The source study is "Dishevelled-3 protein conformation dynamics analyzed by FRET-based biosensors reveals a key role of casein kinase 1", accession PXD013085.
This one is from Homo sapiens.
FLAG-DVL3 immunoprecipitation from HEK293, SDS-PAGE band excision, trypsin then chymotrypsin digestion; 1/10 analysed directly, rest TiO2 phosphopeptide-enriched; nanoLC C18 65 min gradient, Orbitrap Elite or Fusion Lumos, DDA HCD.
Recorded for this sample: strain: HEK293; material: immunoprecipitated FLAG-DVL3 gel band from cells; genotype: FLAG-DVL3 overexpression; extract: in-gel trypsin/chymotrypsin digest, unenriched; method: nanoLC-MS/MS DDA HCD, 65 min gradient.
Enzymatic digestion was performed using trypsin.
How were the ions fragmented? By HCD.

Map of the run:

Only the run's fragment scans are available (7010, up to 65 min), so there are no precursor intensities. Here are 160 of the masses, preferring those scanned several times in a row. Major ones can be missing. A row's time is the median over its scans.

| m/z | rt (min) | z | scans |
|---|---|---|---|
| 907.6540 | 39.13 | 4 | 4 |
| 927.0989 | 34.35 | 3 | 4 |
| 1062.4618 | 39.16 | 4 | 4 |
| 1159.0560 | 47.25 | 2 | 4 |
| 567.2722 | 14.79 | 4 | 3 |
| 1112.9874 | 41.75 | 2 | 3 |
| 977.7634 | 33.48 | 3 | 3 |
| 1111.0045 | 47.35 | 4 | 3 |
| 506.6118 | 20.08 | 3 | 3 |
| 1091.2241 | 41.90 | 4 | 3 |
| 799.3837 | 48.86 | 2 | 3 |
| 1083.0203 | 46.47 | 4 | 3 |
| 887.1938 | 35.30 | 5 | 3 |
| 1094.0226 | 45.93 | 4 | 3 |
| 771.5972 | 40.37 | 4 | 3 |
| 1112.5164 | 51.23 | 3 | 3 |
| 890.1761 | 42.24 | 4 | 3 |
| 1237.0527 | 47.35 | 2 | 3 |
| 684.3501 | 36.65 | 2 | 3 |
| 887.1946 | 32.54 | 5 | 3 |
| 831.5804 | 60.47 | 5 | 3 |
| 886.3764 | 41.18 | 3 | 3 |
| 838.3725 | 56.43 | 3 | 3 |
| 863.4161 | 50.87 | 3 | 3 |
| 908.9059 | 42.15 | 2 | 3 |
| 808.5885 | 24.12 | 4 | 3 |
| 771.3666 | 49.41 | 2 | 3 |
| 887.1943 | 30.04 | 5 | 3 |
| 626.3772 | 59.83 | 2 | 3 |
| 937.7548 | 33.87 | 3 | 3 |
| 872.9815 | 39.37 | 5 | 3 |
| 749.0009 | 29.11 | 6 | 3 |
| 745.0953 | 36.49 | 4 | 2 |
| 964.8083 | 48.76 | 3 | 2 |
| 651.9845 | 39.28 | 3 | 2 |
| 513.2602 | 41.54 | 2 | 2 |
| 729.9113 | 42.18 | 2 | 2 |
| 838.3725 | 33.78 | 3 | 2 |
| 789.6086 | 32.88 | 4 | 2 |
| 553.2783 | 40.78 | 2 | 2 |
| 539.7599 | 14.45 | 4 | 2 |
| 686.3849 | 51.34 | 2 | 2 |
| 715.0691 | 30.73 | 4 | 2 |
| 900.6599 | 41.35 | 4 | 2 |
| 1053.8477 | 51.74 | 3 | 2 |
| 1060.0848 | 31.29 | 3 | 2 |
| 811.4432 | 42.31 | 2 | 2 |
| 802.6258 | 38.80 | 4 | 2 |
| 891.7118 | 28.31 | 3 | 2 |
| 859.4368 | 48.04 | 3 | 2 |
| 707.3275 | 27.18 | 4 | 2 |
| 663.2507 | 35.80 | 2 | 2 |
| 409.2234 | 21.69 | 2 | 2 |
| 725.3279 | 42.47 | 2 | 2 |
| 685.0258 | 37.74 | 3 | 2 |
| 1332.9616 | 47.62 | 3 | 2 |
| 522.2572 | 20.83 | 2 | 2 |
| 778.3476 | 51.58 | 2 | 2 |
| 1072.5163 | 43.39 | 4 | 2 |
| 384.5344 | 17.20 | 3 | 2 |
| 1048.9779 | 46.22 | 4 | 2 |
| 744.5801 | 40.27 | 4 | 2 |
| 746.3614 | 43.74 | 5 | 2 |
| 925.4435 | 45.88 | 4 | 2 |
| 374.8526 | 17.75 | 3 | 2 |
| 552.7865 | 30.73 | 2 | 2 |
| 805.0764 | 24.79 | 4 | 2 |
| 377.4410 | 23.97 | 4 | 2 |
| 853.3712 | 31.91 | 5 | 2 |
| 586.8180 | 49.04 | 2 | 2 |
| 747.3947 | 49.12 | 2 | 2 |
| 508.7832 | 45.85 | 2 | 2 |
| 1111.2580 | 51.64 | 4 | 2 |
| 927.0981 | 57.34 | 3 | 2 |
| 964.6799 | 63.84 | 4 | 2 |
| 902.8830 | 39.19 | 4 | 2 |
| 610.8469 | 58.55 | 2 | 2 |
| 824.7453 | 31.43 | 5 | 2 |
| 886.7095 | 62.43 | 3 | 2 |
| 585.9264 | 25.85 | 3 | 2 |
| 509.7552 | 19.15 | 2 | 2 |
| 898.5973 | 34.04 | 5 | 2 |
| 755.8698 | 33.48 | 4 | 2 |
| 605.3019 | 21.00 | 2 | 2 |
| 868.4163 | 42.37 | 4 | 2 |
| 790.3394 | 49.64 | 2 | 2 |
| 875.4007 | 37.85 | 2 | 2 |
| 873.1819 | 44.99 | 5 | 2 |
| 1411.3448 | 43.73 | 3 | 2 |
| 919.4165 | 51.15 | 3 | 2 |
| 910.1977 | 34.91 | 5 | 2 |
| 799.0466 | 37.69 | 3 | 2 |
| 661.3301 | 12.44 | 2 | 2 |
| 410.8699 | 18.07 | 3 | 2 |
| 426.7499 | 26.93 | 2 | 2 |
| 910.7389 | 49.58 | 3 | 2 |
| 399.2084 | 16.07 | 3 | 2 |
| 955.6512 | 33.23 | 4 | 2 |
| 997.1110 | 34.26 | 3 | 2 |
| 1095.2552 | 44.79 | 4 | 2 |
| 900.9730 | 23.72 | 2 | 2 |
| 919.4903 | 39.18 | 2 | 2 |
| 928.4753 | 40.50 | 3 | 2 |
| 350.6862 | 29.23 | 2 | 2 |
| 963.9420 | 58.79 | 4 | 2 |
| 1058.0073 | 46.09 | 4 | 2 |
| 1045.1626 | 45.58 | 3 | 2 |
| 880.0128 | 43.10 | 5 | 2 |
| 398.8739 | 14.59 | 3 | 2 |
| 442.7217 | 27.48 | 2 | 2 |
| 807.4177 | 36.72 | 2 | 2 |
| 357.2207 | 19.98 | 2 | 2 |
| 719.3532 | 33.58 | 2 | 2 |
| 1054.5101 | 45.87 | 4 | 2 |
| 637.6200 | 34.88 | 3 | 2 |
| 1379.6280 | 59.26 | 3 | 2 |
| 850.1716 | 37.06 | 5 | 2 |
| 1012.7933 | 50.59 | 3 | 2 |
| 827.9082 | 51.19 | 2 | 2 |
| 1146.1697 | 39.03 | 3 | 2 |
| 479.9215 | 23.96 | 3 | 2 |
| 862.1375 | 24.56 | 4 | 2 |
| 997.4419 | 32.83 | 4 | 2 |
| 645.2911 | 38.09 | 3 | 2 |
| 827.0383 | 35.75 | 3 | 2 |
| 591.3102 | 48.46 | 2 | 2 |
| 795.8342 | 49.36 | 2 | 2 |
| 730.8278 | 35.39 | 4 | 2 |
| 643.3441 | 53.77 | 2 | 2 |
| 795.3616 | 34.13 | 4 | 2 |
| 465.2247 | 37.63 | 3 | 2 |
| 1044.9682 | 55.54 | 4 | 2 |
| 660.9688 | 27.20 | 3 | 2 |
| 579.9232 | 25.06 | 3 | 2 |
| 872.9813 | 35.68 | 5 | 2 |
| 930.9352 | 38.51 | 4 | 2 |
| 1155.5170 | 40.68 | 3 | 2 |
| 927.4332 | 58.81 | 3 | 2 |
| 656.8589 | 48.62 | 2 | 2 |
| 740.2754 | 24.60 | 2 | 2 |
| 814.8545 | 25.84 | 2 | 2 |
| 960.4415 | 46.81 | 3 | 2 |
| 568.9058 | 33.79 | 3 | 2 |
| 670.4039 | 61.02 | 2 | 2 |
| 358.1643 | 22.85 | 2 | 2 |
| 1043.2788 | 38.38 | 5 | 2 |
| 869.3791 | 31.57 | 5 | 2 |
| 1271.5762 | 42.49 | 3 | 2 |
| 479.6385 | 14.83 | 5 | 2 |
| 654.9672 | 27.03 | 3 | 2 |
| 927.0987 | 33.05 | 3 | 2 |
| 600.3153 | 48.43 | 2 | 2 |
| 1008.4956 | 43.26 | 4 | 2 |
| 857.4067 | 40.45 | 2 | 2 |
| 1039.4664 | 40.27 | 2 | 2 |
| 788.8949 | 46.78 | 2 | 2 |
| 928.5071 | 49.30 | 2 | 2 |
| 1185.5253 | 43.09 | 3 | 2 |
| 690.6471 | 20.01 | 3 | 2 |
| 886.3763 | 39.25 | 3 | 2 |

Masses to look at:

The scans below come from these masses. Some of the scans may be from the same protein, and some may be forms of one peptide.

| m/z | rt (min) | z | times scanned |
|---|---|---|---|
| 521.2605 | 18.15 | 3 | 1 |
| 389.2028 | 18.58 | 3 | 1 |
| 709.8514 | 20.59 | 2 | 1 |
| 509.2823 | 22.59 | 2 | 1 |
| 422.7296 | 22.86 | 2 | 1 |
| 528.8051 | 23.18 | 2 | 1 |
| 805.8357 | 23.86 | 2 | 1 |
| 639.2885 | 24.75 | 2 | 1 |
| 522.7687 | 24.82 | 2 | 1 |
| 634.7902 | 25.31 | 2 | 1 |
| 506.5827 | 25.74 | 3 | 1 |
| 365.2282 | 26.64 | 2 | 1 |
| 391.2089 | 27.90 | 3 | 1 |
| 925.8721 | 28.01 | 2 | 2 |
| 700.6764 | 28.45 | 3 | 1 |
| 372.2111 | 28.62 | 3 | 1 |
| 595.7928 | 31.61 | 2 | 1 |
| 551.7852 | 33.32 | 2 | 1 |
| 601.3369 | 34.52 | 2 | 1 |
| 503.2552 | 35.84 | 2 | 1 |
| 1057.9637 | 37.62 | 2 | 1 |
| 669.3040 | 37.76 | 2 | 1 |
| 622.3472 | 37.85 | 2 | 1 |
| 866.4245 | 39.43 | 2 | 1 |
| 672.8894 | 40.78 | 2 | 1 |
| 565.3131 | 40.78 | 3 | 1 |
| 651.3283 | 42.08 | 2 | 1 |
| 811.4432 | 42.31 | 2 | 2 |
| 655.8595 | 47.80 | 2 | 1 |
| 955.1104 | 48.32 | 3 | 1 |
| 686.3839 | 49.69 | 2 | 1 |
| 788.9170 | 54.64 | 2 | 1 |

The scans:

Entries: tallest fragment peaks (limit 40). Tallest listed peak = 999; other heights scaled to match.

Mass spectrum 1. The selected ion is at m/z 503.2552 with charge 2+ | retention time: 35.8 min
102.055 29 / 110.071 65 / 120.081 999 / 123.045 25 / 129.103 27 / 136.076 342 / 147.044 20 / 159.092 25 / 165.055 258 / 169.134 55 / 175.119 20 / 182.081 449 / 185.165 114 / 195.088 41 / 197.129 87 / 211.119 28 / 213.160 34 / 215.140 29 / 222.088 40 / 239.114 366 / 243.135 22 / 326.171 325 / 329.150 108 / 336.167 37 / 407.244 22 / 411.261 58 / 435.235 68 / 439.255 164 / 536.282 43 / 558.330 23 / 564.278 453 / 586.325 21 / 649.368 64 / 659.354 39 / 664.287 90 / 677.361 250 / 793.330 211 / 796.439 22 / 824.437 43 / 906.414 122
Top hit: THPVEIFY 99%
Protein: ATP-dependent RNA helicase DHX15 (DHX15, O43143)
Labelled peaks: y1 +Y = 182.081 | y2 +F = 329.150 | b2 +TH = 239.114 | b3 +P = 336.167 | b4 +V = 435.235 | b5 +E = 564.278 | b6 +I = 677.361 | b7 +F = 824.437 | b6-H2O = 659.354 | a2 = 211.119 | a4 = 407.244 | a5 = 536.282 | a6 = 649.368 | a7 = 796.439 | int PV-CO = 169.134 | int PV = 197.129 | int EI-CO = 215.140 | int EI = 243.135 | int PVE = 326.171 | int PVEI = 439.255 | int PVEIF = 586.325 | immonium E = 102.055 | immonium H = 110.071 | immonium F = 120.081 | immonium Y = 136.076

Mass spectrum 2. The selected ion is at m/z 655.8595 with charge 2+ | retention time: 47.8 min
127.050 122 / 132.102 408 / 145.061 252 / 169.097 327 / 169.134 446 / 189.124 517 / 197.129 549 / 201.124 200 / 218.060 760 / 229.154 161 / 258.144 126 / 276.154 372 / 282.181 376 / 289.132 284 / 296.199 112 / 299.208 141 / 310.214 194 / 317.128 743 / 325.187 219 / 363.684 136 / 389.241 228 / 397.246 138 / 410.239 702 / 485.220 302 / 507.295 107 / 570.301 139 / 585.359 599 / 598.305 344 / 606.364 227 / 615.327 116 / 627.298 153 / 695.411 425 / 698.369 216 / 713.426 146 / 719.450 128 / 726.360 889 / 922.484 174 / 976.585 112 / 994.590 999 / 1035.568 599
Top hit: C(+57.02)GVPAIQPVLSGL 99%
Protein: Chymotrypsinogen A (P00766, Bos taurus), a common contaminant
Labelled peaks: y1 +L = 132.102 | y2 +G = 189.124 | y3 +S = 276.154 | y4 +L = 389.241 | y6 +PV = 585.359 | y7 +Q = 713.426 | y10 +PAI = 994.590 | b2 +C(+57.02)G = 218.060 | b3 +V = 317.128 | b5 +PA = 485.220 | b6 +I = 598.305 | b7 +Q = 726.360 | b9 +PV = 922.484 | b10 +L = 1035.568 | y3-H2O = 258.144 | y7-H2O = 695.411 | y10-H2O = 976.585 | a3 = 289.132 | a7 = 698.369 | int SG-H2O = 127.050 | int SG = 145.061 | int PA = 169.097 | int VP-CO = 169.134 | int VP = 197.129 | int LS = 201.124 | int PAI = 282.181 | int PVL = 310.214 | int QPV = 325.187 | int PVLS = 397.246 | int PAIQ = 410.239 | int PAIQP = 507.295 | int PAIQPV = 606.364

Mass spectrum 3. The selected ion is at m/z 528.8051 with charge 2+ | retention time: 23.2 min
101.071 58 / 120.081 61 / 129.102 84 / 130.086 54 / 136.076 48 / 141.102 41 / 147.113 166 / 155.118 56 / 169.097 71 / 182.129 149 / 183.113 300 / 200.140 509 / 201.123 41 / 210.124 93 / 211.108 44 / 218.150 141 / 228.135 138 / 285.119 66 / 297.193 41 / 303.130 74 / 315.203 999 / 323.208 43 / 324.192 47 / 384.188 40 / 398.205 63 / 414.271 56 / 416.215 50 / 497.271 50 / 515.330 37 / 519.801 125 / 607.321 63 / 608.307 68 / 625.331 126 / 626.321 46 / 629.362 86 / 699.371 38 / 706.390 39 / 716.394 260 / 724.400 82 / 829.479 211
Top hit: QVLSNTVPAK 99%
Protein: Kappa-casein (CSN3, P02668, Bos taurus), a common contaminant
Labelled peaks: y1 +K = 147.113 | y2 +A = 218.150 | y3 +P = 315.203 | y4 +V = 414.271 | y6 +NT = 629.362 | y7 +S = 716.394 | y8 +L = 829.479 | b2 +QV = 228.135 | y1-H2O = 129.102 | y1-NH3 = 130.086 | y2-NH3 = 201.123 | y3-H2O = 297.193 | y7-NH3 = 699.371 | b2-H2O = 210.124 | b2-NH3 = 211.108 | b3-H2O = 323.208 | b3-NH3 = 324.192 | b6-H2O = 625.331 | b6-NH3 = 626.321 | b7-H2O = 724.400 | a1 = 101.071 | a2 = 200.140 | p-H2O++ = 519.801 | int PA-CO = 141.102 | int PA = 169.097 | int SNT-H2O = 285.119 | int SNT = 303.130 | int LSNT = 416.215

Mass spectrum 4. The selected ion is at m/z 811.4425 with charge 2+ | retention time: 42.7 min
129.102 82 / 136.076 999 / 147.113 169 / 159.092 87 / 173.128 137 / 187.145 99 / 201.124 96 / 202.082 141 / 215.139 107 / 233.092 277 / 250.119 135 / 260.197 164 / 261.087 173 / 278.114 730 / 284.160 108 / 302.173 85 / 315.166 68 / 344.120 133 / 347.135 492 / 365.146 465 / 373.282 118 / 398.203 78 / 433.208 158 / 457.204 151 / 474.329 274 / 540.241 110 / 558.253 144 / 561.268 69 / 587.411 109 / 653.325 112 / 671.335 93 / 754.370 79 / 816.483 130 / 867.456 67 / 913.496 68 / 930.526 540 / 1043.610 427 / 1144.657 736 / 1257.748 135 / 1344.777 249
Top hit: YNSLTINNDITLLK 99%
Protein: Chymotrypsinogen A (P00766, Bos taurus), a common contaminant
Labelled peaks: y1 +K = 147.113 | y2 +L = 260.197 | y3 +L = 373.282 | y4 +T = 474.329 | y5 +I = 587.411 | y7 +ND = 816.483 | y8 +N = 930.526 | y9 +I = 1043.610 | y10 +T = 1144.657 | y11 +L = 1257.748 | y12 +S = 1344.777 | b2 +YN = 278.114 | b3 +S = 365.146 | y1-H2O = 129.102 | y8-NH3 = 913.496 | b2-NH3 = 261.087 | b3-H2O = 347.135 | b5-H2O = 561.268 | a2 = 250.119 | int SL-CO = 173.128 | int LT-CO = 187.145 | int SL = 201.124 | int NS = 202.082 | int LT = 215.139 | int SLT-H2O = 284.160 | int SLT = 302.173 | int NSL = 315.166 | int NND = 344.120 | int INND = 457.204 | immonium Y = 136.076

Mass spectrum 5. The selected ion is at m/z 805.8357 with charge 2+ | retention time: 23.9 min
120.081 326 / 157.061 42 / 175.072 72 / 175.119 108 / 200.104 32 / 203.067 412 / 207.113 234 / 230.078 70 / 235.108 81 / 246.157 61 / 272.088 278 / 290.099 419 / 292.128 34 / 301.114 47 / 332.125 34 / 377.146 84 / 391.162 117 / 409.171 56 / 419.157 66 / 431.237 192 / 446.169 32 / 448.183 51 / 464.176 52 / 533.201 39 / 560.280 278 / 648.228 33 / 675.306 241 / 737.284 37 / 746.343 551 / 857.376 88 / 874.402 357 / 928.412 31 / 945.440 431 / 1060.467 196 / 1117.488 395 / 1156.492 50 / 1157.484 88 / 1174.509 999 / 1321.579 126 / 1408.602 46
Top hit: SDSFGGDAQADEGQAR 99%
Protein: DNA replication licensing factor MCM5 (MCM5, P33992)
Labelled peaks: y1 +R = 175.119 | y2 +A = 246.157 | y4 +GQ = 431.237 | y5 +E = 560.280 | y6 +D = 675.306 | y7 +A = 746.343 | y8 +Q = 874.402 | y9 +A = 945.440 | y10 +D = 1060.467 | y11 +G = 1117.488 | y12 +G = 1174.509 | y13 +F = 1321.579 | y14 +S = 1408.602 | b2 +SD = 203.067 | b3 +S = 290.099 | y8-NH3 = 857.376 | y9-NH3 = 928.412 | y12-H2O = 1156.492 | y12-NH3 = 1157.484 | b3-H2O = 272.088 | b4-H2O = 419.157 | b6-H2O = 533.201 | b7-H2O = 648.228 | a2 = 175.072 | int AQ = 200.104 | int SF-CO = 207.113 | int GGD = 230.078 | int SF = 235.108 | int SFG = 292.128 | int GGDA = 301.114 | int FGGD = 377.146 | immonium F = 120.081

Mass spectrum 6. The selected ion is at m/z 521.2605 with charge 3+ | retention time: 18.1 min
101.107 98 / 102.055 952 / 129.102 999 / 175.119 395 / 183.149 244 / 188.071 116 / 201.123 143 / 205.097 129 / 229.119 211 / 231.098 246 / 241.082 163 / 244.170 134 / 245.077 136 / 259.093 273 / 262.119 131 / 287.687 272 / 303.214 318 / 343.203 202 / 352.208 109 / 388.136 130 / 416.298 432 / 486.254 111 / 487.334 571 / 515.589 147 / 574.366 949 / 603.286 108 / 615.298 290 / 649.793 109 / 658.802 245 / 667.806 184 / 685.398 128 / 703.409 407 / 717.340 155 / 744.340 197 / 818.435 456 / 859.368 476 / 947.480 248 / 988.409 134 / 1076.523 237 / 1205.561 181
Top hit: KVEEEEDESALKR 99%
Protein: DNA replication licensing factor MCM6 (MCM6, Q14566)
Labelled peaks: y1 +R = 175.119 | y2 +K = 303.214 | y3 +L = 416.298 | y4 +A = 487.334 | y4++ = 244.170 | y5 +S = 574.366 | y5++ = 287.687 | y6 +E = 703.409 | y6++ = 352.208 | y7 +D = 818.435 | y8 +E = 947.480 | y9 +E = 1076.523 | y10 +E = 1205.561 | y10++ = 603.286 | y11++ +E = 667.806 | y12++ +V = 717.340 | b4 = 486.254 | b5 +E = 615.298 | b6 +E = 744.340 | b7 +D = 859.368 | b8 +E = 988.409 | y6-H2O = 685.398 | y6-H2O++ = 343.203 | y11-H2O++ = 658.802 | a1 = 101.107 | p-NH3+++ = 515.589 | int VE-CO = 201.123 | int VE = 229.119 | int EE-CO = 231.098 | int EE-H2O = 241.082 | int ED = 245.077 | int EE = 259.093 | int EEE = 388.136 | immonium E = 102.055

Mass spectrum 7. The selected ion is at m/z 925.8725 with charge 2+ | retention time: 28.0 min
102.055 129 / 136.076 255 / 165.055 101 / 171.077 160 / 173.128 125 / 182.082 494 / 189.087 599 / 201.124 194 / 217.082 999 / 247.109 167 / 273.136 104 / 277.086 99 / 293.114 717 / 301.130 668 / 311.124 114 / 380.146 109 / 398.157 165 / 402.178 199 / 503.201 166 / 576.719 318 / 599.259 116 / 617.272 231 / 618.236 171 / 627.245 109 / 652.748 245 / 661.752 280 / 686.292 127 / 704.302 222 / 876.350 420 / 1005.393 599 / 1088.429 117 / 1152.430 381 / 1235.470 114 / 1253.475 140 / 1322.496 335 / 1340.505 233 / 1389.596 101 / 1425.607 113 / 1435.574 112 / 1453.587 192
Top hit: YHTSQSGDEM(+15.99)TSLSEY 99%
Protein: Heat shock protein HSP 90-beta (HSP90AB1, P08238)
Labelled peaks: y1 +Y = 182.082 | y2 +E = 311.124 | y3 +S = 398.157 | b2 +YH = 301.130 | b3 +T = 402.178 | b5 +SQ = 617.272 | b6 +S = 704.302 | b8 +GD = 876.350 | b9 +E = 1005.393 | b9++ = 503.201 | b10 +M(+15.99) = 1152.430 | b10++ = 576.719 | b11 +T = 1253.475 | b11++ = 627.245 | b12 +S = 1340.505 | b13 +L = 1453.587 | y2-H2O = 293.114 | y3-H2O = 380.146 | b5-H2O = 599.259 | b6-H2O = 686.292 | b10-CH4SO = 1088.429 | b11-H2O = 1235.470 | b11-H2O++ = 618.236 | b12-H2O = 1322.496 | b12-H2O++ = 661.752 | b13-CH4SO = 1389.596 | b13-H2O = 1435.574 | a2 = 273.136 | a13 = 1425.607 | int TS-H2O = 171.077 | int SL-CO = 173.128 | int TS = 189.087 | int SL = 201.124 | int SE = 217.082 | int EM(+15.99) = 277.086 | immonium E = 102.055 | immonium Y = 136.076

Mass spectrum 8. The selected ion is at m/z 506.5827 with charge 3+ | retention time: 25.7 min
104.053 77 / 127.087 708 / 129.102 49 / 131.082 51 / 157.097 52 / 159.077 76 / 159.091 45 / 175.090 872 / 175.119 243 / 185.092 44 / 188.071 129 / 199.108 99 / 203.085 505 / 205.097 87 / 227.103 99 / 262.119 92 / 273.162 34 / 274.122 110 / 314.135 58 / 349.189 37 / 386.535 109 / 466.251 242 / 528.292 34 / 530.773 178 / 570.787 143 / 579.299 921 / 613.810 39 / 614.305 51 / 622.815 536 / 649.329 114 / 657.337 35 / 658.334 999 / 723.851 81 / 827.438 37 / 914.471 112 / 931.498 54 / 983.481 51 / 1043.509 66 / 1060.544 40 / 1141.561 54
Top hit: AMASPESGLEVRDR 99%
Protein: Segment polarity protein dishevelled homolog DVL-3 (DVL3, Q92997)
Labelled peaks: y1 +R = 175.119 | y4++ +VRD = 273.162 | y8 = 931.498 | y8++ = 466.251 | y9 +E = 1060.544 | y9++ = 530.773 | y10++ +P = 579.299 | y11++ +S = 622.815 | y12++ +A = 658.334 | y13++ +M = 723.851 | b2 +AM = 203.085 | b3 +A = 274.122 | y4-NH3 = 528.292 | y5-NH3 = 657.337 | y7-NH3 = 827.438 | y8-NH3 = 914.471 | y9-NH3 = 1043.509 | y10-NH3++ = 570.787 | y11-H2O++ = 613.810 | y11-NH3++ = 614.305 | y12-H2O++ = 649.329 | a2 = 175.090 | int AS-CO = 131.082 | int SP-CO = 157.097 | int AS = 159.077 | int SP = 185.092 | int PE-CO = 199.108 | int PE = 227.103 | int SPE = 314.135 | immonium M = 104.053

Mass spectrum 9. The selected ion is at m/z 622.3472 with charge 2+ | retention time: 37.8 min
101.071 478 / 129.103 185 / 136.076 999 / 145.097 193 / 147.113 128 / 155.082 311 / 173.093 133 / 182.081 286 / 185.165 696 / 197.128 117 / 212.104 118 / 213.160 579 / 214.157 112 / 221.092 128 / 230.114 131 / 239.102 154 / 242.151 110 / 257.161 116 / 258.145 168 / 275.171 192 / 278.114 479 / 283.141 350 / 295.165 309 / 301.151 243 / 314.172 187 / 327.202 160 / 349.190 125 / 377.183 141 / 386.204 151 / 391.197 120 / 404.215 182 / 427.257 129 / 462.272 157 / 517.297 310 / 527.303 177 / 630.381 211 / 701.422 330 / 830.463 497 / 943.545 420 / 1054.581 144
Top hit: ATQLEAILEQK 99%
Protein: Kinesin-like protein KIF2A (KIF2A, O00139)
Labelled peaks: y1 +K = 147.113 | y2 +Q = 275.171 | y3 +E = 404.215 | y4 +L = 517.297 | y5 +I = 630.381 | y6 +A = 701.422 | y7 +E = 830.463 | y8 +L = 943.545 | b2 +AT = 173.093 | b3 +Q = 301.151 | y1-H2O = 129.103 | y2-H2O = 257.161 | y2-NH3 = 258.145 | y3-H2O = 386.204 | y9-NH3 = 1054.581 | y9-H2O++ = 527.303 | b2-H2O = 155.082 | b3-H2O = 283.141 | a2 = 145.097 | int TQ-H2O = 212.104 | int QL-CO = 214.157 | int TQ = 230.114 | int QL = 242.151 | int LEA = 314.172 | int LEAI = 427.257 | immonium Q = 101.071

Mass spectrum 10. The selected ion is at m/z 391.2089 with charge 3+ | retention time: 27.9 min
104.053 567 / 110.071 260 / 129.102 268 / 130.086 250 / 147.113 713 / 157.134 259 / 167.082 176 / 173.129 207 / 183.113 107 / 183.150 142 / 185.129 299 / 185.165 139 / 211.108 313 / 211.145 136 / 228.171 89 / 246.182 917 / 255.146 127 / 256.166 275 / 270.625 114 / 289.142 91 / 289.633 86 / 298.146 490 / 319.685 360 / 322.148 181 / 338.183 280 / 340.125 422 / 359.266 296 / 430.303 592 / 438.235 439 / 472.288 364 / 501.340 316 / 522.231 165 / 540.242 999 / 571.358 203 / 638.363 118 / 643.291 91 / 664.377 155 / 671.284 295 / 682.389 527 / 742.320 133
Top hit: SIHSDMAAIVK 99%
Protein: Segment polarity protein dishevelled homolog DVL-3 (DVL3, Q92997)
Labelled peaks: y1 +K = 147.113 | y2 +V = 246.182 | y3 +I = 359.266 | y4 +A = 430.303 | y5 +A = 501.340 | b3 +SIH = 338.183 | b5 +SD = 540.242 | b5++ = 270.625 | b6 +M = 671.284 | b7 +A = 742.320 | y1-H2O = 129.102 | y1-NH3 = 130.086 | y2-H2O = 228.171 | b2-H2O = 183.113 | b5-H2O = 522.231 | a2 = 173.129 | a6 = 643.291 | int AI-CO = 157.134 | int AI = 185.129 | int AAI = 256.166 | int HSD = 340.125 | immonium M = 104.053 | immonium H = 110.071

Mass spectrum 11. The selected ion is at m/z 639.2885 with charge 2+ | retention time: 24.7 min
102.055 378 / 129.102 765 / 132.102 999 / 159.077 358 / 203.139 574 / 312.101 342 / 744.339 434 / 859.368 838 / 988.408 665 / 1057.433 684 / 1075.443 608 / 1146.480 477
Relative to scan 6, this peptide measures about 284.20 Da lighter. Recurring here: scan 6's b6, b7 and b8. Shifted by that mass: scan 6's y3 to 132.102 (y1 here), y4 to 203.139 (y2 here).
Top hit: KVEEEEDESAL 99%
Protein: DNA replication licensing factor MCM6 (MCM6, Q14566)
Labelled peaks: y1 +L = 132.102 | y2 +A = 203.139 | b6 = 744.339 | b7 +D = 859.368 | b8 +E = 988.408 | b9 +S = 1075.443 | b10 +A = 1146.480 | b9-H2O = 1057.433 | int SA = 159.077 | immonium E = 102.055

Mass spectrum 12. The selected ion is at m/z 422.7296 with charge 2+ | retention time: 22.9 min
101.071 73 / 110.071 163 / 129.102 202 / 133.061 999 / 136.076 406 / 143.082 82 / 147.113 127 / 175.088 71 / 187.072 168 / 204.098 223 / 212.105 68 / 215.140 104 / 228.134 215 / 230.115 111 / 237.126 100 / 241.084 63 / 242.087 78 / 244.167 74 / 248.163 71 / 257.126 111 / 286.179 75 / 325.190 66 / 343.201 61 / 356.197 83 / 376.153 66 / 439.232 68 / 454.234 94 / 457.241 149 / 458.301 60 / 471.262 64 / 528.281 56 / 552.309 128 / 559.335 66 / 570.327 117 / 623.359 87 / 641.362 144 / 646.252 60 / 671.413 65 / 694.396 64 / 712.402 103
Top hit: VQQTLAAN 99%
Protein: Chymotrypsinogen A (P00766, Bos taurus), a common contaminant
Labelled peaks: y1 +N = 133.061 | y2 +A = 204.098 | b2 +VQ = 228.134 | b3 +Q = 356.197 | b4 +T = 457.241 | b5 +L = 570.327 | b6 +A = 641.362 | b7 +A = 712.402 | y2-NH3 = 187.072 | y3-H2O = 257.126 | y5-H2O = 471.262 | b4-H2O = 439.232 | b5-H2O = 552.309 | b6-H2O = 623.359 | b7-H2O = 694.396 | int AA = 143.082 | int QT-H2O = 212.105 | int TL = 215.140 | int QT = 230.115 | int TLA = 286.179 | immonium Q = 101.071

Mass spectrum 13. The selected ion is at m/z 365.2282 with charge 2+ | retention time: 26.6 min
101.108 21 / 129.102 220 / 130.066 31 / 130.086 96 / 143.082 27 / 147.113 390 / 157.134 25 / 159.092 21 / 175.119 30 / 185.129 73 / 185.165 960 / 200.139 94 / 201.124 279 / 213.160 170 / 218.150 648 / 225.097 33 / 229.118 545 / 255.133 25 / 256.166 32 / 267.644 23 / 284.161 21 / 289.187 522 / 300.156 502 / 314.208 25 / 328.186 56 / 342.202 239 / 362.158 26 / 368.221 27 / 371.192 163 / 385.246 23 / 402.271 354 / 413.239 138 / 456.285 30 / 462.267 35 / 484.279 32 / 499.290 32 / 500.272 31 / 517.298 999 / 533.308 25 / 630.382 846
Top hit: VLDLAAK 99%
Protein: ATP-citrate synthase (ACLY, P53396)
Labelled peaks: y1 +K = 147.113 | y2 +A = 218.150 | y3 +A = 289.187 | y4 +L = 402.271 | y5 +D = 517.298 | y6 +L = 630.382 | b2 +VL = 213.160 | b3 +D = 328.186 | y1-H2O = 129.102 | y1-NH3 = 130.086 | y2-H2O = 200.139 | y2-NH3 = 201.124 | y4-NH3 = 385.246 | y5-H2O = 499.290 | y5-NH3 = 500.272 | a2 = 185.165 | int AA = 143.082 | int LA-CO = 157.134 | int LA = 185.129 | int LD = 229.118 | int LAA = 256.166 | int DLA = 300.156 | int LDL = 342.202 | int DLAA = 371.192 | int LDLA = 413.239 | immonium K = 101.108

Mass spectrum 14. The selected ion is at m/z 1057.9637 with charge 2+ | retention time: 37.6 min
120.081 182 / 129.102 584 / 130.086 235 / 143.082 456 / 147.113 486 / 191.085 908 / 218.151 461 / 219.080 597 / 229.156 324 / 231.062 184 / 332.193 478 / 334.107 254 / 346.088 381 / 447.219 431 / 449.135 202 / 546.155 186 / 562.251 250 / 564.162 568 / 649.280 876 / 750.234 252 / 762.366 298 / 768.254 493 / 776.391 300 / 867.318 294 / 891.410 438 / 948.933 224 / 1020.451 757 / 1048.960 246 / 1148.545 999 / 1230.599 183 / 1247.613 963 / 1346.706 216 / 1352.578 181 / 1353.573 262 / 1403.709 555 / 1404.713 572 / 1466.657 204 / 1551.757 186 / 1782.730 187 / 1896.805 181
Top hit: SMDDDFGVVKEEISDDNAK via the M+1 peak 99%
Protein: Segment polarity protein dishevelled homolog DVL-3 (DVL3, Q92997)
Labelled peaks: y1 +K = 147.113 | y2 +A = 218.151 | y3 +N = 332.193 | y4 +D = 447.219 | y5 +D = 562.251 | y6 +S = 649.280 | y7 +I = 762.366 | y8 +E = 891.410 | y9 +E = 1020.451 | y10 +K = 1148.545 | y11 +V = 1247.613 | y13 +GV = 1403.709 | b2 +SM = 219.080 | b3 +D = 334.107 | b4 +D = 449.135 | b5 +D = 564.162 | b7 +FG = 768.254 | b8 +V = 867.318 | b12 = 1352.578 | b16 = 1782.730 | y1-H2O = 129.102 | y1-NH3 = 130.086 | y11-NH3 = 1230.599 | b5-H2O = 546.155 | b7-H2O = 750.234 | a2 = 191.085 | p-NH3++ = 1048.960 | int DD = 231.062 | int DDD = 346.088 | immonium F = 120.081 | b12 13C = 1353.573 | y13 13C = 1404.713

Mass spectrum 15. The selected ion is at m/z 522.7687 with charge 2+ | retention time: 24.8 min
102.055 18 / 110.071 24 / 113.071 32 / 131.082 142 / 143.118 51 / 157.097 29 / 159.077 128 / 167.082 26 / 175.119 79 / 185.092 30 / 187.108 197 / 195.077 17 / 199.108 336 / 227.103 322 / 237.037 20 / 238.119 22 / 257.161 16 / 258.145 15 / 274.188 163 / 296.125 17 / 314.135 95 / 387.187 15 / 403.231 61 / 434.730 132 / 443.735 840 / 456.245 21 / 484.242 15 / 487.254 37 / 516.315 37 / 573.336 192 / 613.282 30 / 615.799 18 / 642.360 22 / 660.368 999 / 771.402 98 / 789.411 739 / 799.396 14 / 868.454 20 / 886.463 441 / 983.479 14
Top hit: ASPESGLEVR 99%
Protein: Segment polarity protein dishevelled homolog DVL-3 (DVL3, Q92997)
Labelled peaks: y1 +R = 175.119 | y2 +V = 274.188 | y3 +E = 403.231 | y4 +L = 516.315 | y5 +G = 573.336 | y6 +S = 660.368 | y7 +E = 789.411 | y8 +P = 886.463 | y8++ = 443.735 | y9++ +S = 487.254 | b2 +AS = 159.077 | y2-NH3 = 257.161 | y6-H2O = 642.360 | y7-H2O = 771.402 | y8-H2O = 868.454 | y8-H2O++ = 434.730 | b3-H2O = 238.119 | a2 = 131.082 | int SP-CO = 157.097 | int SP-H2O = 167.082 | int SP = 185.092 | int PE-CO = 199.108 | int PE = 227.103 | int SGL = 258.145 | int SPE-H2O = 296.125 | int SPE = 314.135 | int ESGL = 387.187 | int PESGL = 484.242 | int PESGLE = 613.282 | immonium E = 102.055

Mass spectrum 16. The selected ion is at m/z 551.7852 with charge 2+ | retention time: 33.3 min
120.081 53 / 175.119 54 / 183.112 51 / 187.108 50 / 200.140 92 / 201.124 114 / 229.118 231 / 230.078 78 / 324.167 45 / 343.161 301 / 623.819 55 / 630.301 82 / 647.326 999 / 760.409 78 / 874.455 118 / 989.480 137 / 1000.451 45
Top hit: LDNLPNFNR 99%
Protein: Eukaryotic peptide chain release factor GTP-binding subunit ERF3A (GSPT1, P15170) (or a close relative)
Labelled peaks: y1 +R = 175.119 | y5 = 647.326 | y5++ = 324.167 | y6 +L = 760.409 | y7 +N = 874.455 | y8 +D = 989.480 | b2 +LD = 229.118 | b3 +N = 343.161 | y5-NH3 = 630.301 | a2 = 201.124 | int DN = 230.078 | immonium F = 120.081

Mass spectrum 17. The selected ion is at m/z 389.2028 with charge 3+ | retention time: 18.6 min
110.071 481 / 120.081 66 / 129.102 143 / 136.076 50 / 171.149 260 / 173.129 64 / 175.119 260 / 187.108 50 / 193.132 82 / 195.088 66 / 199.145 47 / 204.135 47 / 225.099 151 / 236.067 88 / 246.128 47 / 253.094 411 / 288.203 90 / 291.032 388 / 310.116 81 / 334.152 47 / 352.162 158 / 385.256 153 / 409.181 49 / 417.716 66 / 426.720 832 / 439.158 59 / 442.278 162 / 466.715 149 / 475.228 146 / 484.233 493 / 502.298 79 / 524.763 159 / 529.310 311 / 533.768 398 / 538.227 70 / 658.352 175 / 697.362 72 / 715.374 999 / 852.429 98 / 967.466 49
Top hit: VVDHGESGPLR 99%
Protein: Protein transport protein Sec24C (SEC24C, P53992)
Labelled peaks: y1 +R = 175.119 | y2 +L = 288.203 | y3 +P = 385.256 | y3++ = 193.132 | y4 +G = 442.278 | y5 +S = 529.310 | y6 +E = 658.352 | y7 +G = 715.374 | y8 +H = 852.429 | y8++ = 426.720 | y9 +D = 967.466 | y9++ = 484.233 | y10++ +V = 533.768 | b2 +VV = 199.145 | y7-H2O = 697.362 | y8-H2O++ = 417.716 | y9-H2O++ = 475.228 | y10-H2O++ = 524.763 | a2 = 171.149 | int HG = 195.088 | int DH-CO = 225.099 | int DH = 253.094 | int DHG = 310.116 | int VDH = 352.162 | int VDHG = 409.181 | int DHGE = 439.158 | immonium H = 110.071

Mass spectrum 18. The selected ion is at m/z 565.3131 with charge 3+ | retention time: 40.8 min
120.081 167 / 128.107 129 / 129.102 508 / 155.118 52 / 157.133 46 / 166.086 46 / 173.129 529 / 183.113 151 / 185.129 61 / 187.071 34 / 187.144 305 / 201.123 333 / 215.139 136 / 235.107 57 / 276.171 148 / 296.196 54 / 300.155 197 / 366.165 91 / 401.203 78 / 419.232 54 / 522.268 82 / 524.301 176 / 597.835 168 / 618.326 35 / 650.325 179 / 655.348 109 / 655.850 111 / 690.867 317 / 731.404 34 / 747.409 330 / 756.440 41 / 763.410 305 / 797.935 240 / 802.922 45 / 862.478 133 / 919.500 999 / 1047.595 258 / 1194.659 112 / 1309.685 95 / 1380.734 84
Top hit: VTLADFKGVLQRPSY 99%
Protein: Segment polarity protein dishevelled homolog DVL-3 (DVL3, Q92997)
Labelled peaks: y3 +PSY = 366.165 | y4 +R = 522.268 | y5 +Q = 650.325 | y6 +L = 763.410 | y7 +V = 862.478 | y8 +G = 919.500 | y9 +K = 1047.595 | y9++ = 524.301 | y10 +F = 1194.659 | y10++ = 597.835 | y11 +D = 1309.685 | y11++ = 655.348 | y12 +A = 1380.734 | y12++ = 690.867 | y13++ +L = 747.409 | y14++ +T = 797.935 | b2 +VT = 201.123 | b2-H2O = 183.113 | b3-H2O = 296.196 | a2 = 173.129 | int LA-CO = 157.133 | int LA = 185.129 | int AD = 187.071 | int TL-CO = 187.144 | int TL = 215.139 | int FK = 276.171 | int LAD = 300.155 | int TLAD = 401.203 | immonium F = 120.081 | y11++ 13C = 655.850

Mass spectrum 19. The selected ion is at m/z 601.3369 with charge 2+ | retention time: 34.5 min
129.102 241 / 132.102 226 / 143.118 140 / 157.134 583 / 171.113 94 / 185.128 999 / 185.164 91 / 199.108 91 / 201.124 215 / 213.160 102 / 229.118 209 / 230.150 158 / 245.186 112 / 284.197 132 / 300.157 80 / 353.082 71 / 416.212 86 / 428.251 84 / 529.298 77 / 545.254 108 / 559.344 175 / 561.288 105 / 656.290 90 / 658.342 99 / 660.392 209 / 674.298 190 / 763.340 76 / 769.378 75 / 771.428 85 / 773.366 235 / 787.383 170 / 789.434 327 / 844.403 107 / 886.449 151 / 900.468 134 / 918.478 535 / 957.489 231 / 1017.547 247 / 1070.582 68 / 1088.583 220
Top hit: LAVEETKGELL 99%
Protein: N-alpha-acetyltransferase 15, NatA auxiliary subunit (NAA15, Q9BXJ9)
Labelled peaks: y1 +L = 132.102 | y2 +L = 245.186 | y5 +KGE = 559.344 | y6 +T = 660.392 | y7 +E = 789.434 | y8 +E = 918.478 | y9 +V = 1017.547 | y10 +A = 1088.583 | b2 +LA = 185.128 | b3 +V = 284.197 | b7 = 771.428 | b9 +GE = 957.489 | b10 +L = 1070.582 | y8-H2O = 900.468 | a2 = 157.134 | int AV-CO = 143.118 | int AV = 171.113 | int VE-CO = 201.124 | int VE = 229.118 | int TK = 230.150 | int AVE = 300.157 | int ETKG = 416.212 | int KGEL = 428.251

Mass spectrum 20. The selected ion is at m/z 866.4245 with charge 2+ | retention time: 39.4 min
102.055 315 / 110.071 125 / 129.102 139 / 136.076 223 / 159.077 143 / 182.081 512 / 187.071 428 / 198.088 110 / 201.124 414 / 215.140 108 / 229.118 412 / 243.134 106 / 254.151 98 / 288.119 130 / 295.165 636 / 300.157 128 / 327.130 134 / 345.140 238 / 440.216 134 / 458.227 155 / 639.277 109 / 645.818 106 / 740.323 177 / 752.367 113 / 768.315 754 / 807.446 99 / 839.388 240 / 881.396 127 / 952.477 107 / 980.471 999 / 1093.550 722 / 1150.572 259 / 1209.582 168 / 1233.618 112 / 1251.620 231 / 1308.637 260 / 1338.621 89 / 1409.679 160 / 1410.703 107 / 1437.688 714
Top hit: VEESGEHVILGTGELY 98%
Protein: 116 kDa U5 small nuclear ribonucleoprotein component (EFTUD2, Q15029)
Labelled peaks: y1 +Y = 182.081 | y2 +L = 295.165 | y14++ = 752.367 | b2 +VE = 229.118 | b7 = 768.315 | b9 +VI = 980.471 | b10 +L = 1093.550 | b11 +G = 1150.572 | b12 +T = 1251.620 | b13 +G = 1308.637 | b14 +E = 1437.688 | b12-H2O = 1233.618 | b13-H2O++ = 645.818 | a2 = 201.124 | a7 = 740.323 | a9 = 952.477 | a14 = 1409.679 | int GT = 159.077 | int GE = 187.071 | int EL-CO = 215.140 | int EL = 243.134 | int TGE = 288.119 | int GEL = 300.157 | int GTGE = 345.140 | immonium E = 102.055 | immonium H = 110.071 | immonium Y = 136.076

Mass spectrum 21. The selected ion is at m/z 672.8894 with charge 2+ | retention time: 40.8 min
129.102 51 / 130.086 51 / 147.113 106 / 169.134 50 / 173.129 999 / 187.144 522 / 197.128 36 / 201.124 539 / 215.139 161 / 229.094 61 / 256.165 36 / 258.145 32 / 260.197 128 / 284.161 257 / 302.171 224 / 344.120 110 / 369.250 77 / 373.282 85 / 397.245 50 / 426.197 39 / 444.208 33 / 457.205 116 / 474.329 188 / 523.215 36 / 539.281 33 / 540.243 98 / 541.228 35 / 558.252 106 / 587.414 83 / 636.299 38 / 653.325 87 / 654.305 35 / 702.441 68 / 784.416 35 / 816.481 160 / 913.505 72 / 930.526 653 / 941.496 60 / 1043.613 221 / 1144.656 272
Against scan 4, this peptide measures about 277.11 Da lighter. Recurring here: that scan's y2, y3, y4, y5, y7, y8, y9 and y10.
Top hit: SLTINNDITLLK 99%
Protein: Chymotrypsinogen A (P00766, Bos taurus), a common contaminant
Labelled peaks: y1 +K = 147.113 | y2 +L = 260.197 | y3 +L = 373.282 | y4 +T = 474.329 | y5 +I = 587.414 | y6 +D = 702.441 | y7 +N = 816.481 | y8 +N = 930.526 | y9 +I = 1043.613 | y10 +T = 1144.656 | b2 +SL = 201.124 | b3 +T = 302.171 | y1-H2O = 129.102 | y1-NH3 = 130.086 | y8-NH3 = 913.505 | b3-H2O = 284.161 | b4-H2O = 397.245 | a2 = 173.129 | int LT-CO = 187.144 | int LT-H2O = 197.128 | int LT = 215.139 | int NN = 229.094 | int NND = 344.120 | int NDIT = 444.208 | int INND = 457.205

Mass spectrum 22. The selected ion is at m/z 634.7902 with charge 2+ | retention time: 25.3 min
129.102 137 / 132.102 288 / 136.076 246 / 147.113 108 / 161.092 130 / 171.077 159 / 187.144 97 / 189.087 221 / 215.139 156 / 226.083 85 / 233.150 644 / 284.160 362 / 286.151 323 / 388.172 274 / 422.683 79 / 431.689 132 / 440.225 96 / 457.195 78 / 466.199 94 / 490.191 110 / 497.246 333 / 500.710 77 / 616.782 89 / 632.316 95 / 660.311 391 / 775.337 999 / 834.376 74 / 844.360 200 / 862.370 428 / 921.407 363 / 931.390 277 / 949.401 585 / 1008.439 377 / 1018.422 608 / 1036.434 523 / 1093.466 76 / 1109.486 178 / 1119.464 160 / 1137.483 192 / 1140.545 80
Top hit: REPGGYDSSSTL 99%
Protein: Segment polarity protein dishevelled homolog DVL-3 (DVL3, Q92997)
Labelled peaks: y1 +L = 132.102 | y2 +T = 233.150 | b2 +RE = 286.151 | b4 +PG = 440.225 | b5 +G = 497.246 | b6 +Y = 660.311 | b7 +D = 775.337 | b7++ = 388.172 | b8 +S = 862.370 | b8++ = 431.689 | b9 +S = 949.401 | b10 +S = 1036.434 | b11 +T = 1137.483 | y2-H2O = 215.139 | b8-H2O = 844.360 | b8-H2O++ = 422.683 | b9-H2O = 931.390 | b9-H2O++ = 466.199 | b10-H2O = 1018.422 | b11-H2O = 1119.464 | a6 = 632.316 | a8 = 834.376 | a9 = 921.407 | a10 = 1008.439 | a11 = 1109.486 | int ST-CO = 161.092 | int ST-H2O = 171.077 | int ST = 189.087 | int PGGYD = 490.191 | immonium Y = 136.076

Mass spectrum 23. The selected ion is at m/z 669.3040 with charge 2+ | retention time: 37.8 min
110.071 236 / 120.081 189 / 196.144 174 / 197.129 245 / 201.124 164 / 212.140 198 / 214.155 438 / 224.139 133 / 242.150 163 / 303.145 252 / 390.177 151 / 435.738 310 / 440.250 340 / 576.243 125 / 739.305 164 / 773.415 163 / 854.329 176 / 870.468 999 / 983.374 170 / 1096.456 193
Top hit: QLLEDYGESHF 99%
Protein: Nuclear pore complex protein Nup93 (NUP93, Q8N1F7)
Labelled peaks: y2 +HF = 303.145 | y3 +S = 390.177 | y5 +GE = 576.243 | y6 +Y = 739.305 | y7 +D = 854.329 | y8 +E = 983.374 | y9 +L = 1096.456 | b2 +QL = 242.150 | b2-H2O = 224.139 | a2 = 214.155 | immonium H = 110.071 | immonium F = 120.081

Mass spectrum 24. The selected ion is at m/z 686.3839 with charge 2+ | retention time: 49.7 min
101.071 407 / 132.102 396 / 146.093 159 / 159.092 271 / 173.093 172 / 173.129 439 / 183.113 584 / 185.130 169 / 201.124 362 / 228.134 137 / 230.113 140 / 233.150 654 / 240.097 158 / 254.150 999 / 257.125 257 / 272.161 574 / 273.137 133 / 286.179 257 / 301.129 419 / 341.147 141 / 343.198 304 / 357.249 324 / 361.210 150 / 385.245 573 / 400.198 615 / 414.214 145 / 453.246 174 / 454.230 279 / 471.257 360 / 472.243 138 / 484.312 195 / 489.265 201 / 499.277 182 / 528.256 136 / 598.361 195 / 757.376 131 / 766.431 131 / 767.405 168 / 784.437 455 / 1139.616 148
Top hit: VTALVNWVQQTL 99%
Protein: Chymotrypsinogen A (P00766, Bos taurus), a common contaminant
Labelled peaks: y1 +L = 132.102 | y2 +T = 233.150 | y3 +Q = 361.210 | y4 +Q = 489.265 | b2 +VT = 201.124 | b3 +A = 272.161 | b4 +L = 385.245 | b5 +V = 484.312 | b6 +N = 598.361 | b7 +W = 784.437 | b10 +VQQ = 1139.616 | y3-H2O = 343.198 | y4-H2O = 471.257 | y4-NH3 = 472.243 | b2-H2O = 183.113 | b3-H2O = 254.150 | b7-H2O = 766.431 | b7-NH3 = 767.405 | a2 = 173.129 | a4 = 357.249 | int TA = 173.093 | int AL = 185.130 | int VQ = 228.134 | int QT = 230.113 | int QQ = 257.125 | int NW-CO = 273.137 | int TAL = 286.179 | int NW = 301.129 | int VNW = 400.198 | int WVQ = 414.214 | int NWVQ = 528.256 | immonium Q = 101.071 | immonium W = 159.092

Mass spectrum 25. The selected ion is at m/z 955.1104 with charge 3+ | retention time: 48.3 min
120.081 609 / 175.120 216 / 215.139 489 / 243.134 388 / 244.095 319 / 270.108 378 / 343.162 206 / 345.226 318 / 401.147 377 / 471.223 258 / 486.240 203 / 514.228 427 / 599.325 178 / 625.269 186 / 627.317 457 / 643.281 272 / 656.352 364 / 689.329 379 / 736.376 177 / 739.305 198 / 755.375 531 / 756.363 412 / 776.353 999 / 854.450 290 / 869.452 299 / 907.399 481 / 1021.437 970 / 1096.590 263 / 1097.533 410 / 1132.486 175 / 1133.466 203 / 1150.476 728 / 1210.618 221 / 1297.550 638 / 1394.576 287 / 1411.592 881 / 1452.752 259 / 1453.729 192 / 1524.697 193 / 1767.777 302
Top hit: IEPGDMLLQVNEINFENMSNDDAVR 99%
Protein: Segment polarity protein dishevelled homolog DVL-3 (DVL3, Q92997)
Labelled peaks: y1 +R = 175.120 | y3 +AV = 345.226 | y6 +NDD = 689.329 | y7 +S = 776.353 | y8 +M = 907.399 | y9 +N = 1021.437 | y10 +E = 1150.476 | y11 +F = 1297.550 | y12 +N = 1411.592 | y13 +I = 1524.697 | y15 +NE = 1767.777 | b2 +IE = 243.134 | b6 = 643.281 | b7 +L = 756.363 | b8 +L = 869.452 | b10 +QV = 1096.590 | b11 +N = 1210.618 | b13 +EI = 1452.752 | y10-H2O = 1132.486 | y10-NH3 = 1133.466 | y12-NH3 = 1394.576 | b6-H2O = 625.269 | a2 = 215.139 | int NE = 244.095 | int PGD = 270.108 | int VNE = 343.162 | int QVNE = 471.223 | int PGDMLL = 627.317 | immonium F = 120.081

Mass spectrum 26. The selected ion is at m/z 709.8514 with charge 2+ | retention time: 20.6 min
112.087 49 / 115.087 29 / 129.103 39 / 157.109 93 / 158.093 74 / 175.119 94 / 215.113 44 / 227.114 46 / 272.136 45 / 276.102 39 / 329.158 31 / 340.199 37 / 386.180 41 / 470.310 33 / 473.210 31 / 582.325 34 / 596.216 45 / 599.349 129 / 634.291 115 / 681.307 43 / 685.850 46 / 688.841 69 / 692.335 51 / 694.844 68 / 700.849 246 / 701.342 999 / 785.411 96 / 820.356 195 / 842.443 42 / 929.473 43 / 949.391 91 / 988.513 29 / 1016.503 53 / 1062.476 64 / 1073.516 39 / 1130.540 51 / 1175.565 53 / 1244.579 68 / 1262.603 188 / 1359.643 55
Top hit: RSLLEGEGSSGGGGR 99%
Protein: Keratin, type I cytoskeletal 10 (KRT10, P13645) (or a close relative), a common contaminant
Labelled peaks: y1 +R = 175.119 | y8 = 634.291 | y10 +GE = 820.356 | y11 +E = 949.391 | y12 +L = 1062.476 | y13 +L = 1175.565 | y14 +S = 1262.603 | b4 = 470.310 | b5 +E = 599.349 | b7 +GE = 785.411 | b8 +G = 842.443 | b9 +S = 929.473 | b10 +S = 1016.503 | b11 +G = 1073.516 | b12 +G = 1130.540 | b14 +GG = 1244.579 | y1-H2O = 157.109 | y1-NH3 = 158.093 | y2-NH3 = 215.113 | y3-NH3 = 272.136 | y4-NH3 = 329.158 | y5-NH3 = 386.180 | y6-NH3 = 473.210 | b2-NH3 = 227.114 | b3-NH3 = 340.199 | b5-NH3 = 582.325 | a10 = 988.513 | p-H2O++ = 700.849 | p-NH3++ = 701.342 | immonium R-NH3 = 112.087

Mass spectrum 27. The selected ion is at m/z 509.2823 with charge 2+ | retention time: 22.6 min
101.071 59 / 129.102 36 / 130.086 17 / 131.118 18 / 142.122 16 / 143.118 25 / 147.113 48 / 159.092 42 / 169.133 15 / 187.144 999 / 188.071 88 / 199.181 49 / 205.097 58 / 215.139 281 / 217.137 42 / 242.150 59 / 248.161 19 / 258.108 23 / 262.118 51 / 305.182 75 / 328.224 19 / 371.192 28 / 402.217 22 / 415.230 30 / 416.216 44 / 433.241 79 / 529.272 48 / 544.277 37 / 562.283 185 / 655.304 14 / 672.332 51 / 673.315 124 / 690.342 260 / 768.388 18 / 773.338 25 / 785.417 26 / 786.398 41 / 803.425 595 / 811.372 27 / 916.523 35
Top hit: TLLQEQGTK 99%
Protein: Keratin, type II cytoskeletal 6A (KRT6A, P02538) (or a close relative), a common contaminant
Labelled peaks: y1 +K = 147.113 | y2 +T = 248.161 | y3 +G = 305.182 | y4 +Q = 433.241 | y5 +E = 562.283 | y6 +Q = 690.342 | y7 +L = 803.425 | y7++ = 402.217 | b2 +TL = 215.139 | b3 +L = 328.224 | y1-H2O = 129.102 | y1-NH3 = 130.086 | y4-H2O = 415.230 | y4-NH3 = 416.216 | y5-H2O = 544.277 | y6-H2O = 672.332 | y6-NH3 = 673.315 | y7-H2O = 785.417 | y7-NH3 = 786.398 | a2 = 187.144 | int LQ = 242.150 | int QE = 258.108 | int LQE = 371.192 | immonium Q = 101.071

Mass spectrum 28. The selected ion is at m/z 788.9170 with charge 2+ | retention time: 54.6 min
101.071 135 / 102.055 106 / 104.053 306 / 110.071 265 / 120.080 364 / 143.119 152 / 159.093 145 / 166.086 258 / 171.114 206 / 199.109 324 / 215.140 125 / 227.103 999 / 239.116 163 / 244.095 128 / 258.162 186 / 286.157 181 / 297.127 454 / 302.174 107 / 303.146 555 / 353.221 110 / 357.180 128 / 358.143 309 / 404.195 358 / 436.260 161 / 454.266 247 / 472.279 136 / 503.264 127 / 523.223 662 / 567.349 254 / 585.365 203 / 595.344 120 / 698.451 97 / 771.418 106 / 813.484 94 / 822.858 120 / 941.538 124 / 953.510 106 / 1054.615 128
Top hit: AVITSLLDQIPEMF 99%
Protein: Protein transport protein Sec24C (SEC24C, P53992)
Labelled peaks: y1 +F = 166.086 | y2 +M = 297.127 | y4 +PE = 523.223 | b2 +AV = 171.114 | b5 +ITS = 472.279 | b6 +L = 585.365 | b7 +L = 698.451 | b8 +D = 813.484 | b9 +Q = 941.538 | b10 +I = 1054.615 | b5-H2O = 454.266 | b6-H2O = 567.349 | a2 = 143.119 | int PE-CO = 199.109 | int IT = 215.140 | int PE = 227.103 | int DQ = 244.095 | int ITS = 302.174 | int LDQ = 357.180 | int PEM = 358.143 | immonium Q = 101.071 | immonium E = 102.055 | immonium M = 104.053 | immonium F = 120.080

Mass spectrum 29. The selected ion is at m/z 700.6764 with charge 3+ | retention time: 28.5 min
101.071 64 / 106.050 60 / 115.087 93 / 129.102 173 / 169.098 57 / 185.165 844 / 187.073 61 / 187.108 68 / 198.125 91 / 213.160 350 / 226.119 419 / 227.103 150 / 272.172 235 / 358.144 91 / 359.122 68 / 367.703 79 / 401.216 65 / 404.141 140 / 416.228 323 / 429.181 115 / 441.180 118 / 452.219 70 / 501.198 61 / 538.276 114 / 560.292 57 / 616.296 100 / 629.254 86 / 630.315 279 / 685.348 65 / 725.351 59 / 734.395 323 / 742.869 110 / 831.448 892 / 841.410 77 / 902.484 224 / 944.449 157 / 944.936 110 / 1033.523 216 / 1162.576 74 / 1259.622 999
Top hit: LVSSDNPQPEMAPPVHEPR 99%
Protein: Segment polarity protein dishevelled homolog DVL-2 (DVL2, O14641)
Labelled peaks: y2 +PR = 272.172 | y3 +E = 401.216 | y4 +H = 538.276 | y6 +PV = 734.395 | y6++ = 367.703 | y7 +P = 831.448 | y7++ = 416.228 | y8 +A = 902.484 | y9 +M = 1033.523 | y10 +E = 1162.576 | y11 +P = 1259.622 | y11++ = 630.315 | y13++ +PQ = 742.869 | y17++ = 944.449 | b2 +LV = 213.160 | b6 = 616.296 | b8 +PQ = 841.410 | y12-H2O++ = 685.348 | a2 = 185.165 | int AP = 169.098 | int VS = 187.108 | int PQ-CO = 198.125 | int PQ = 226.119 | int PE = 227.103 | int PEM = 358.144 | int SSDN = 404.141 | int PEMA = 429.181 | immonium Q = 101.071

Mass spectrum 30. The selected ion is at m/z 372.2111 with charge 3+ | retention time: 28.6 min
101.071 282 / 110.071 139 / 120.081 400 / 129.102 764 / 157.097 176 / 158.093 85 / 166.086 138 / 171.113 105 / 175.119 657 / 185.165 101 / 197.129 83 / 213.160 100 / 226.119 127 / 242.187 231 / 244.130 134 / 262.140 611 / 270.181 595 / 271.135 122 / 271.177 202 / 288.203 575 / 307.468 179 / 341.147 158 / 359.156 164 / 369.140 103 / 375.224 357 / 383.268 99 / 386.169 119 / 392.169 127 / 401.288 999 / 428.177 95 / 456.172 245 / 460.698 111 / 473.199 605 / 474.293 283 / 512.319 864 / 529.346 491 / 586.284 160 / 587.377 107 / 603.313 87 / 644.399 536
Top hit: DKDNLQILR 99%
Protein: N-alpha-acetyltransferase 15, NatA auxiliary subunit (NAA15, Q9BXJ9) (or a close relative)
Labelled peaks: y1 +R = 175.119 | y2 +L = 288.203 | y3 +I = 401.288 | y4 +Q = 529.346 | b2 +DK = 244.130 | b3 +D = 359.156 | b4 +N = 473.199 | b5 +L = 586.284 | y1-NH3 = 158.093 | y2-NH3 = 271.177 | y4-NH3 = 512.319 | b2-H2O = 226.119 | b3-H2O = 341.147 | b4-NH3 = 456.172 | immonium Q = 101.071

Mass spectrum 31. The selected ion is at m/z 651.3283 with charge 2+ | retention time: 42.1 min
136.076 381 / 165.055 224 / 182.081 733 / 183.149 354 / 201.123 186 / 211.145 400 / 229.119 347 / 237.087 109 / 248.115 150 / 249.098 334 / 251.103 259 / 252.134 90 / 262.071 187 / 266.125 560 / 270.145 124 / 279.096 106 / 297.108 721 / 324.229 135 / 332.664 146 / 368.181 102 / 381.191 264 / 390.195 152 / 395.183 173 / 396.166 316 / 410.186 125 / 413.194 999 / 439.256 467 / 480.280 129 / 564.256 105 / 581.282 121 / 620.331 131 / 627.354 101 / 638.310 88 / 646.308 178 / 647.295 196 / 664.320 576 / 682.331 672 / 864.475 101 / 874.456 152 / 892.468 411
Top hit: QHFPATPLLDY 99%
Protein: ATP-citrate synthase (ACLY, P53396)
Labelled peaks: y1 +Y = 182.081 | y2 +D = 297.108 | y5 +PLL = 620.331 | b2 +QH = 266.125 | b3 +F = 413.194 | b5 +PA = 581.282 | b6 +T = 682.331 | b7++ +P = 390.195 | b8 +L = 892.468 | y2-H2O = 279.096 | b2-H2O = 248.115 | b2-NH3 = 249.098 | b3-H2O = 395.183 | b3-NH3 = 396.166 | b5-NH3 = 564.256 | b6-H2O = 664.320 | b6-H2O++ = 332.664 | b7-H2O++ = 381.191 | b8-H2O = 874.456 | a8 = 864.475 | int PL-CO = 183.149 | int LD-CO = 201.123 | int PL = 211.145 | int LD = 229.119 | int PAT-H2O = 252.134 | int PAT = 270.145 | int PLL = 324.229 | int PLLD = 439.256 | int PATPL = 480.280 | immonium Y = 136.076

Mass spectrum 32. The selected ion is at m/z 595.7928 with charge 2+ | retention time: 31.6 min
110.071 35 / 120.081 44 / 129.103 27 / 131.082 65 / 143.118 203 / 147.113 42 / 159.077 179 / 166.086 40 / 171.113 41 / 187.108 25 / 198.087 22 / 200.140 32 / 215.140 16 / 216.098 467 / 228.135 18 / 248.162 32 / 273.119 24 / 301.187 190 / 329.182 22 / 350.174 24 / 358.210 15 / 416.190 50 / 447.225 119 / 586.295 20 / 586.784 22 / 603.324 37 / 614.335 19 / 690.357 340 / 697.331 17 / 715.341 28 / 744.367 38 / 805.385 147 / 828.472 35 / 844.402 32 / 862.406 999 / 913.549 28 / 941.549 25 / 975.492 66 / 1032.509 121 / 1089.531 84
Top hit: TGGIGDSRPPSF 99%
Protein: Segment polarity protein dishevelled homolog DVL-3 (DVL3, Q92997) (or a close relative)
Labelled peaks: y1 +F = 166.086 | y3 +PS = 350.174 | y4 +P = 447.225 | y5 +R = 603.324 | y6 +S = 690.357 | y7 +D = 805.385 | y8 +G = 862.406 | y9 +I = 975.492 | y10 +G = 1032.509 | y11 +G = 1089.531 | b2 +TG = 159.077 | b3 +G = 216.098 | b4 +I = 329.182 | b8 = 744.367 | y5-NH3 = 586.295 | y8-H2O = 844.402 | b3-H2O = 198.087 | a2 = 131.082 | a4 = 301.187 | p-H2O++ = 586.784 | int GI-CO = 143.118 | int GI = 171.113 | int GGI = 228.135 | int GDSR = 416.190 | immonium F = 120.081

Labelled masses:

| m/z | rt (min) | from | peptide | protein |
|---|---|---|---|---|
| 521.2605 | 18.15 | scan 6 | KVEEEEDESALKR | MCM6 |
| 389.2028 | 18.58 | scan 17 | VVDHGESGPLR | SEC24C |
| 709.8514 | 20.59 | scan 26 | RSLLEGEGSSGGGGR | KRT10 (or a close relative), a contaminant |
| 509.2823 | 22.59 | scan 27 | TLLQEQGTK | KRT6A (or a close relative), a contaminant |
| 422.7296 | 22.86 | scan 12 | VQQTLAAN | Chymotrypsinogen A (P00766) of Bos taurus, a contaminant |
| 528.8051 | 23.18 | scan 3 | QVLSNTVPAK | CSN3 of Bos taurus, a contaminant |
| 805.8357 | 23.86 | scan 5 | SDSFGGDAQADEGQAR | MCM5 |
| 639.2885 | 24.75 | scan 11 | KVEEEEDESAL | MCM6 |
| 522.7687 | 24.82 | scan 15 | ASPESGLEVR | DVL3 |
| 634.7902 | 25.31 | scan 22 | REPGGYDSSSTL | DVL3 |
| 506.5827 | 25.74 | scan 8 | AMASPESGLEVRDR | DVL3 |
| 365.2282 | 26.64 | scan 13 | VLDLAAK | ACLY |
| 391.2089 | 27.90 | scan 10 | SIHSDMAAIVK | DVL3 |
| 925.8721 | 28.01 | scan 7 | YHTSQSGDEM(+15.99)TSLSEY | HSP90AB1 |
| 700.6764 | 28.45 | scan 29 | LVSSDNPQPEMAPPVHEPR | DVL2 |
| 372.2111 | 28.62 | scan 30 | DKDNLQILR | NAA15 (or a close relative) |
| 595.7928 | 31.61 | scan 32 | TGGIGDSRPPSF | DVL3 (or a close relative) |
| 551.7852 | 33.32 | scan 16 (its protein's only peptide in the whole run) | LDNLPNFNR | GSPT1 (or a close relative) (rests on one peptide) |
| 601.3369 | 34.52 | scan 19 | LAVEETKGELL | NAA15 |
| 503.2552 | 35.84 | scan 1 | THPVEIFY | DHX15 |
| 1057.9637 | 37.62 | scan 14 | SMDDDFGVVKEEISDDNAK via the M+1 peak | DVL3 |
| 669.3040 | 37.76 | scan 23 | QLLEDYGESHF | NUP93 |
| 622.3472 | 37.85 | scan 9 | ATQLEAILEQK | KIF2A |
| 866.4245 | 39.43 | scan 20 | VEESGEHVILGTGELY | EFTUD2 |
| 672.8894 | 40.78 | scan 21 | SLTINNDITLLK | Chymotrypsinogen A (P00766) of Bos taurus, a contaminant |
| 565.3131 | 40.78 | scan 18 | VTLADFKGVLQRPSY | DVL3 |
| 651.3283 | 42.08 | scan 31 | QHFPATPLLDY | ACLY |
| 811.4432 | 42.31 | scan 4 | YNSLTINNDITLLK | Chymotrypsinogen A (P00766) of Bos taurus, a contaminant |
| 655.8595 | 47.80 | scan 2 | C(+57.02)GVPAIQPVLSGL | Chymotrypsinogen A (P00766) of Bos taurus, a contaminant |
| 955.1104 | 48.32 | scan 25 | IEPGDMLLQVNEINFENMSNDDAVR | DVL3 |
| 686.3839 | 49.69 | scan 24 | VTALVNWVQQTL | Chymotrypsinogen A (P00766) of Bos taurus, a contaminant |
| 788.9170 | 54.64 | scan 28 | AVITSLLDQIPEMF | SEC24C |

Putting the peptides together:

- Scans 2, 4, 12, 21 and 24: 5 peptides of Chymotrypsinogen A (P00766, Bos taurus), a common contaminant. These scans cover residues 1-13, 94-107 and 231-245 of its 245 residues.
- Scans 6 and 11: 2 peptides of DNA replication licensing factor MCM6 (MCM6, Q14566). These scans cover residues 733-745 of its 821 residues.
- Scans 8, 10, 14, 15, 18, 22, 25 and 32: 8 peptides of Segment polarity protein dishevelled homolog DVL-3 (DVL3, Q92997). These scans cover residues 28-42, 48-66, 106-117, 168-179, 293-317 and 407-431 of its 716 residues. 1 of the peptides could also come from a close relative.
- Scans 13 and 31: 2 peptides of ATP-citrate synthase (ACLY, P53396). These scans cover residues 214-220 and 996-1006 of its 1101 residues.
- Scans 17 and 28: 2 peptides of Protein transport protein Sec24C (SEC24C, P53992). These scans cover residues 414-424 and 596-609 of its 1094 residues.
- Scans 19 and 30: 2 peptides of N-alpha-acetyltransferase 15, NatA auxiliary subunit (NAA15, Q9BXJ9). These scans cover residues 110-118 and 224-234 of its 866 residues. 1 of the peptides could also come from a close relative.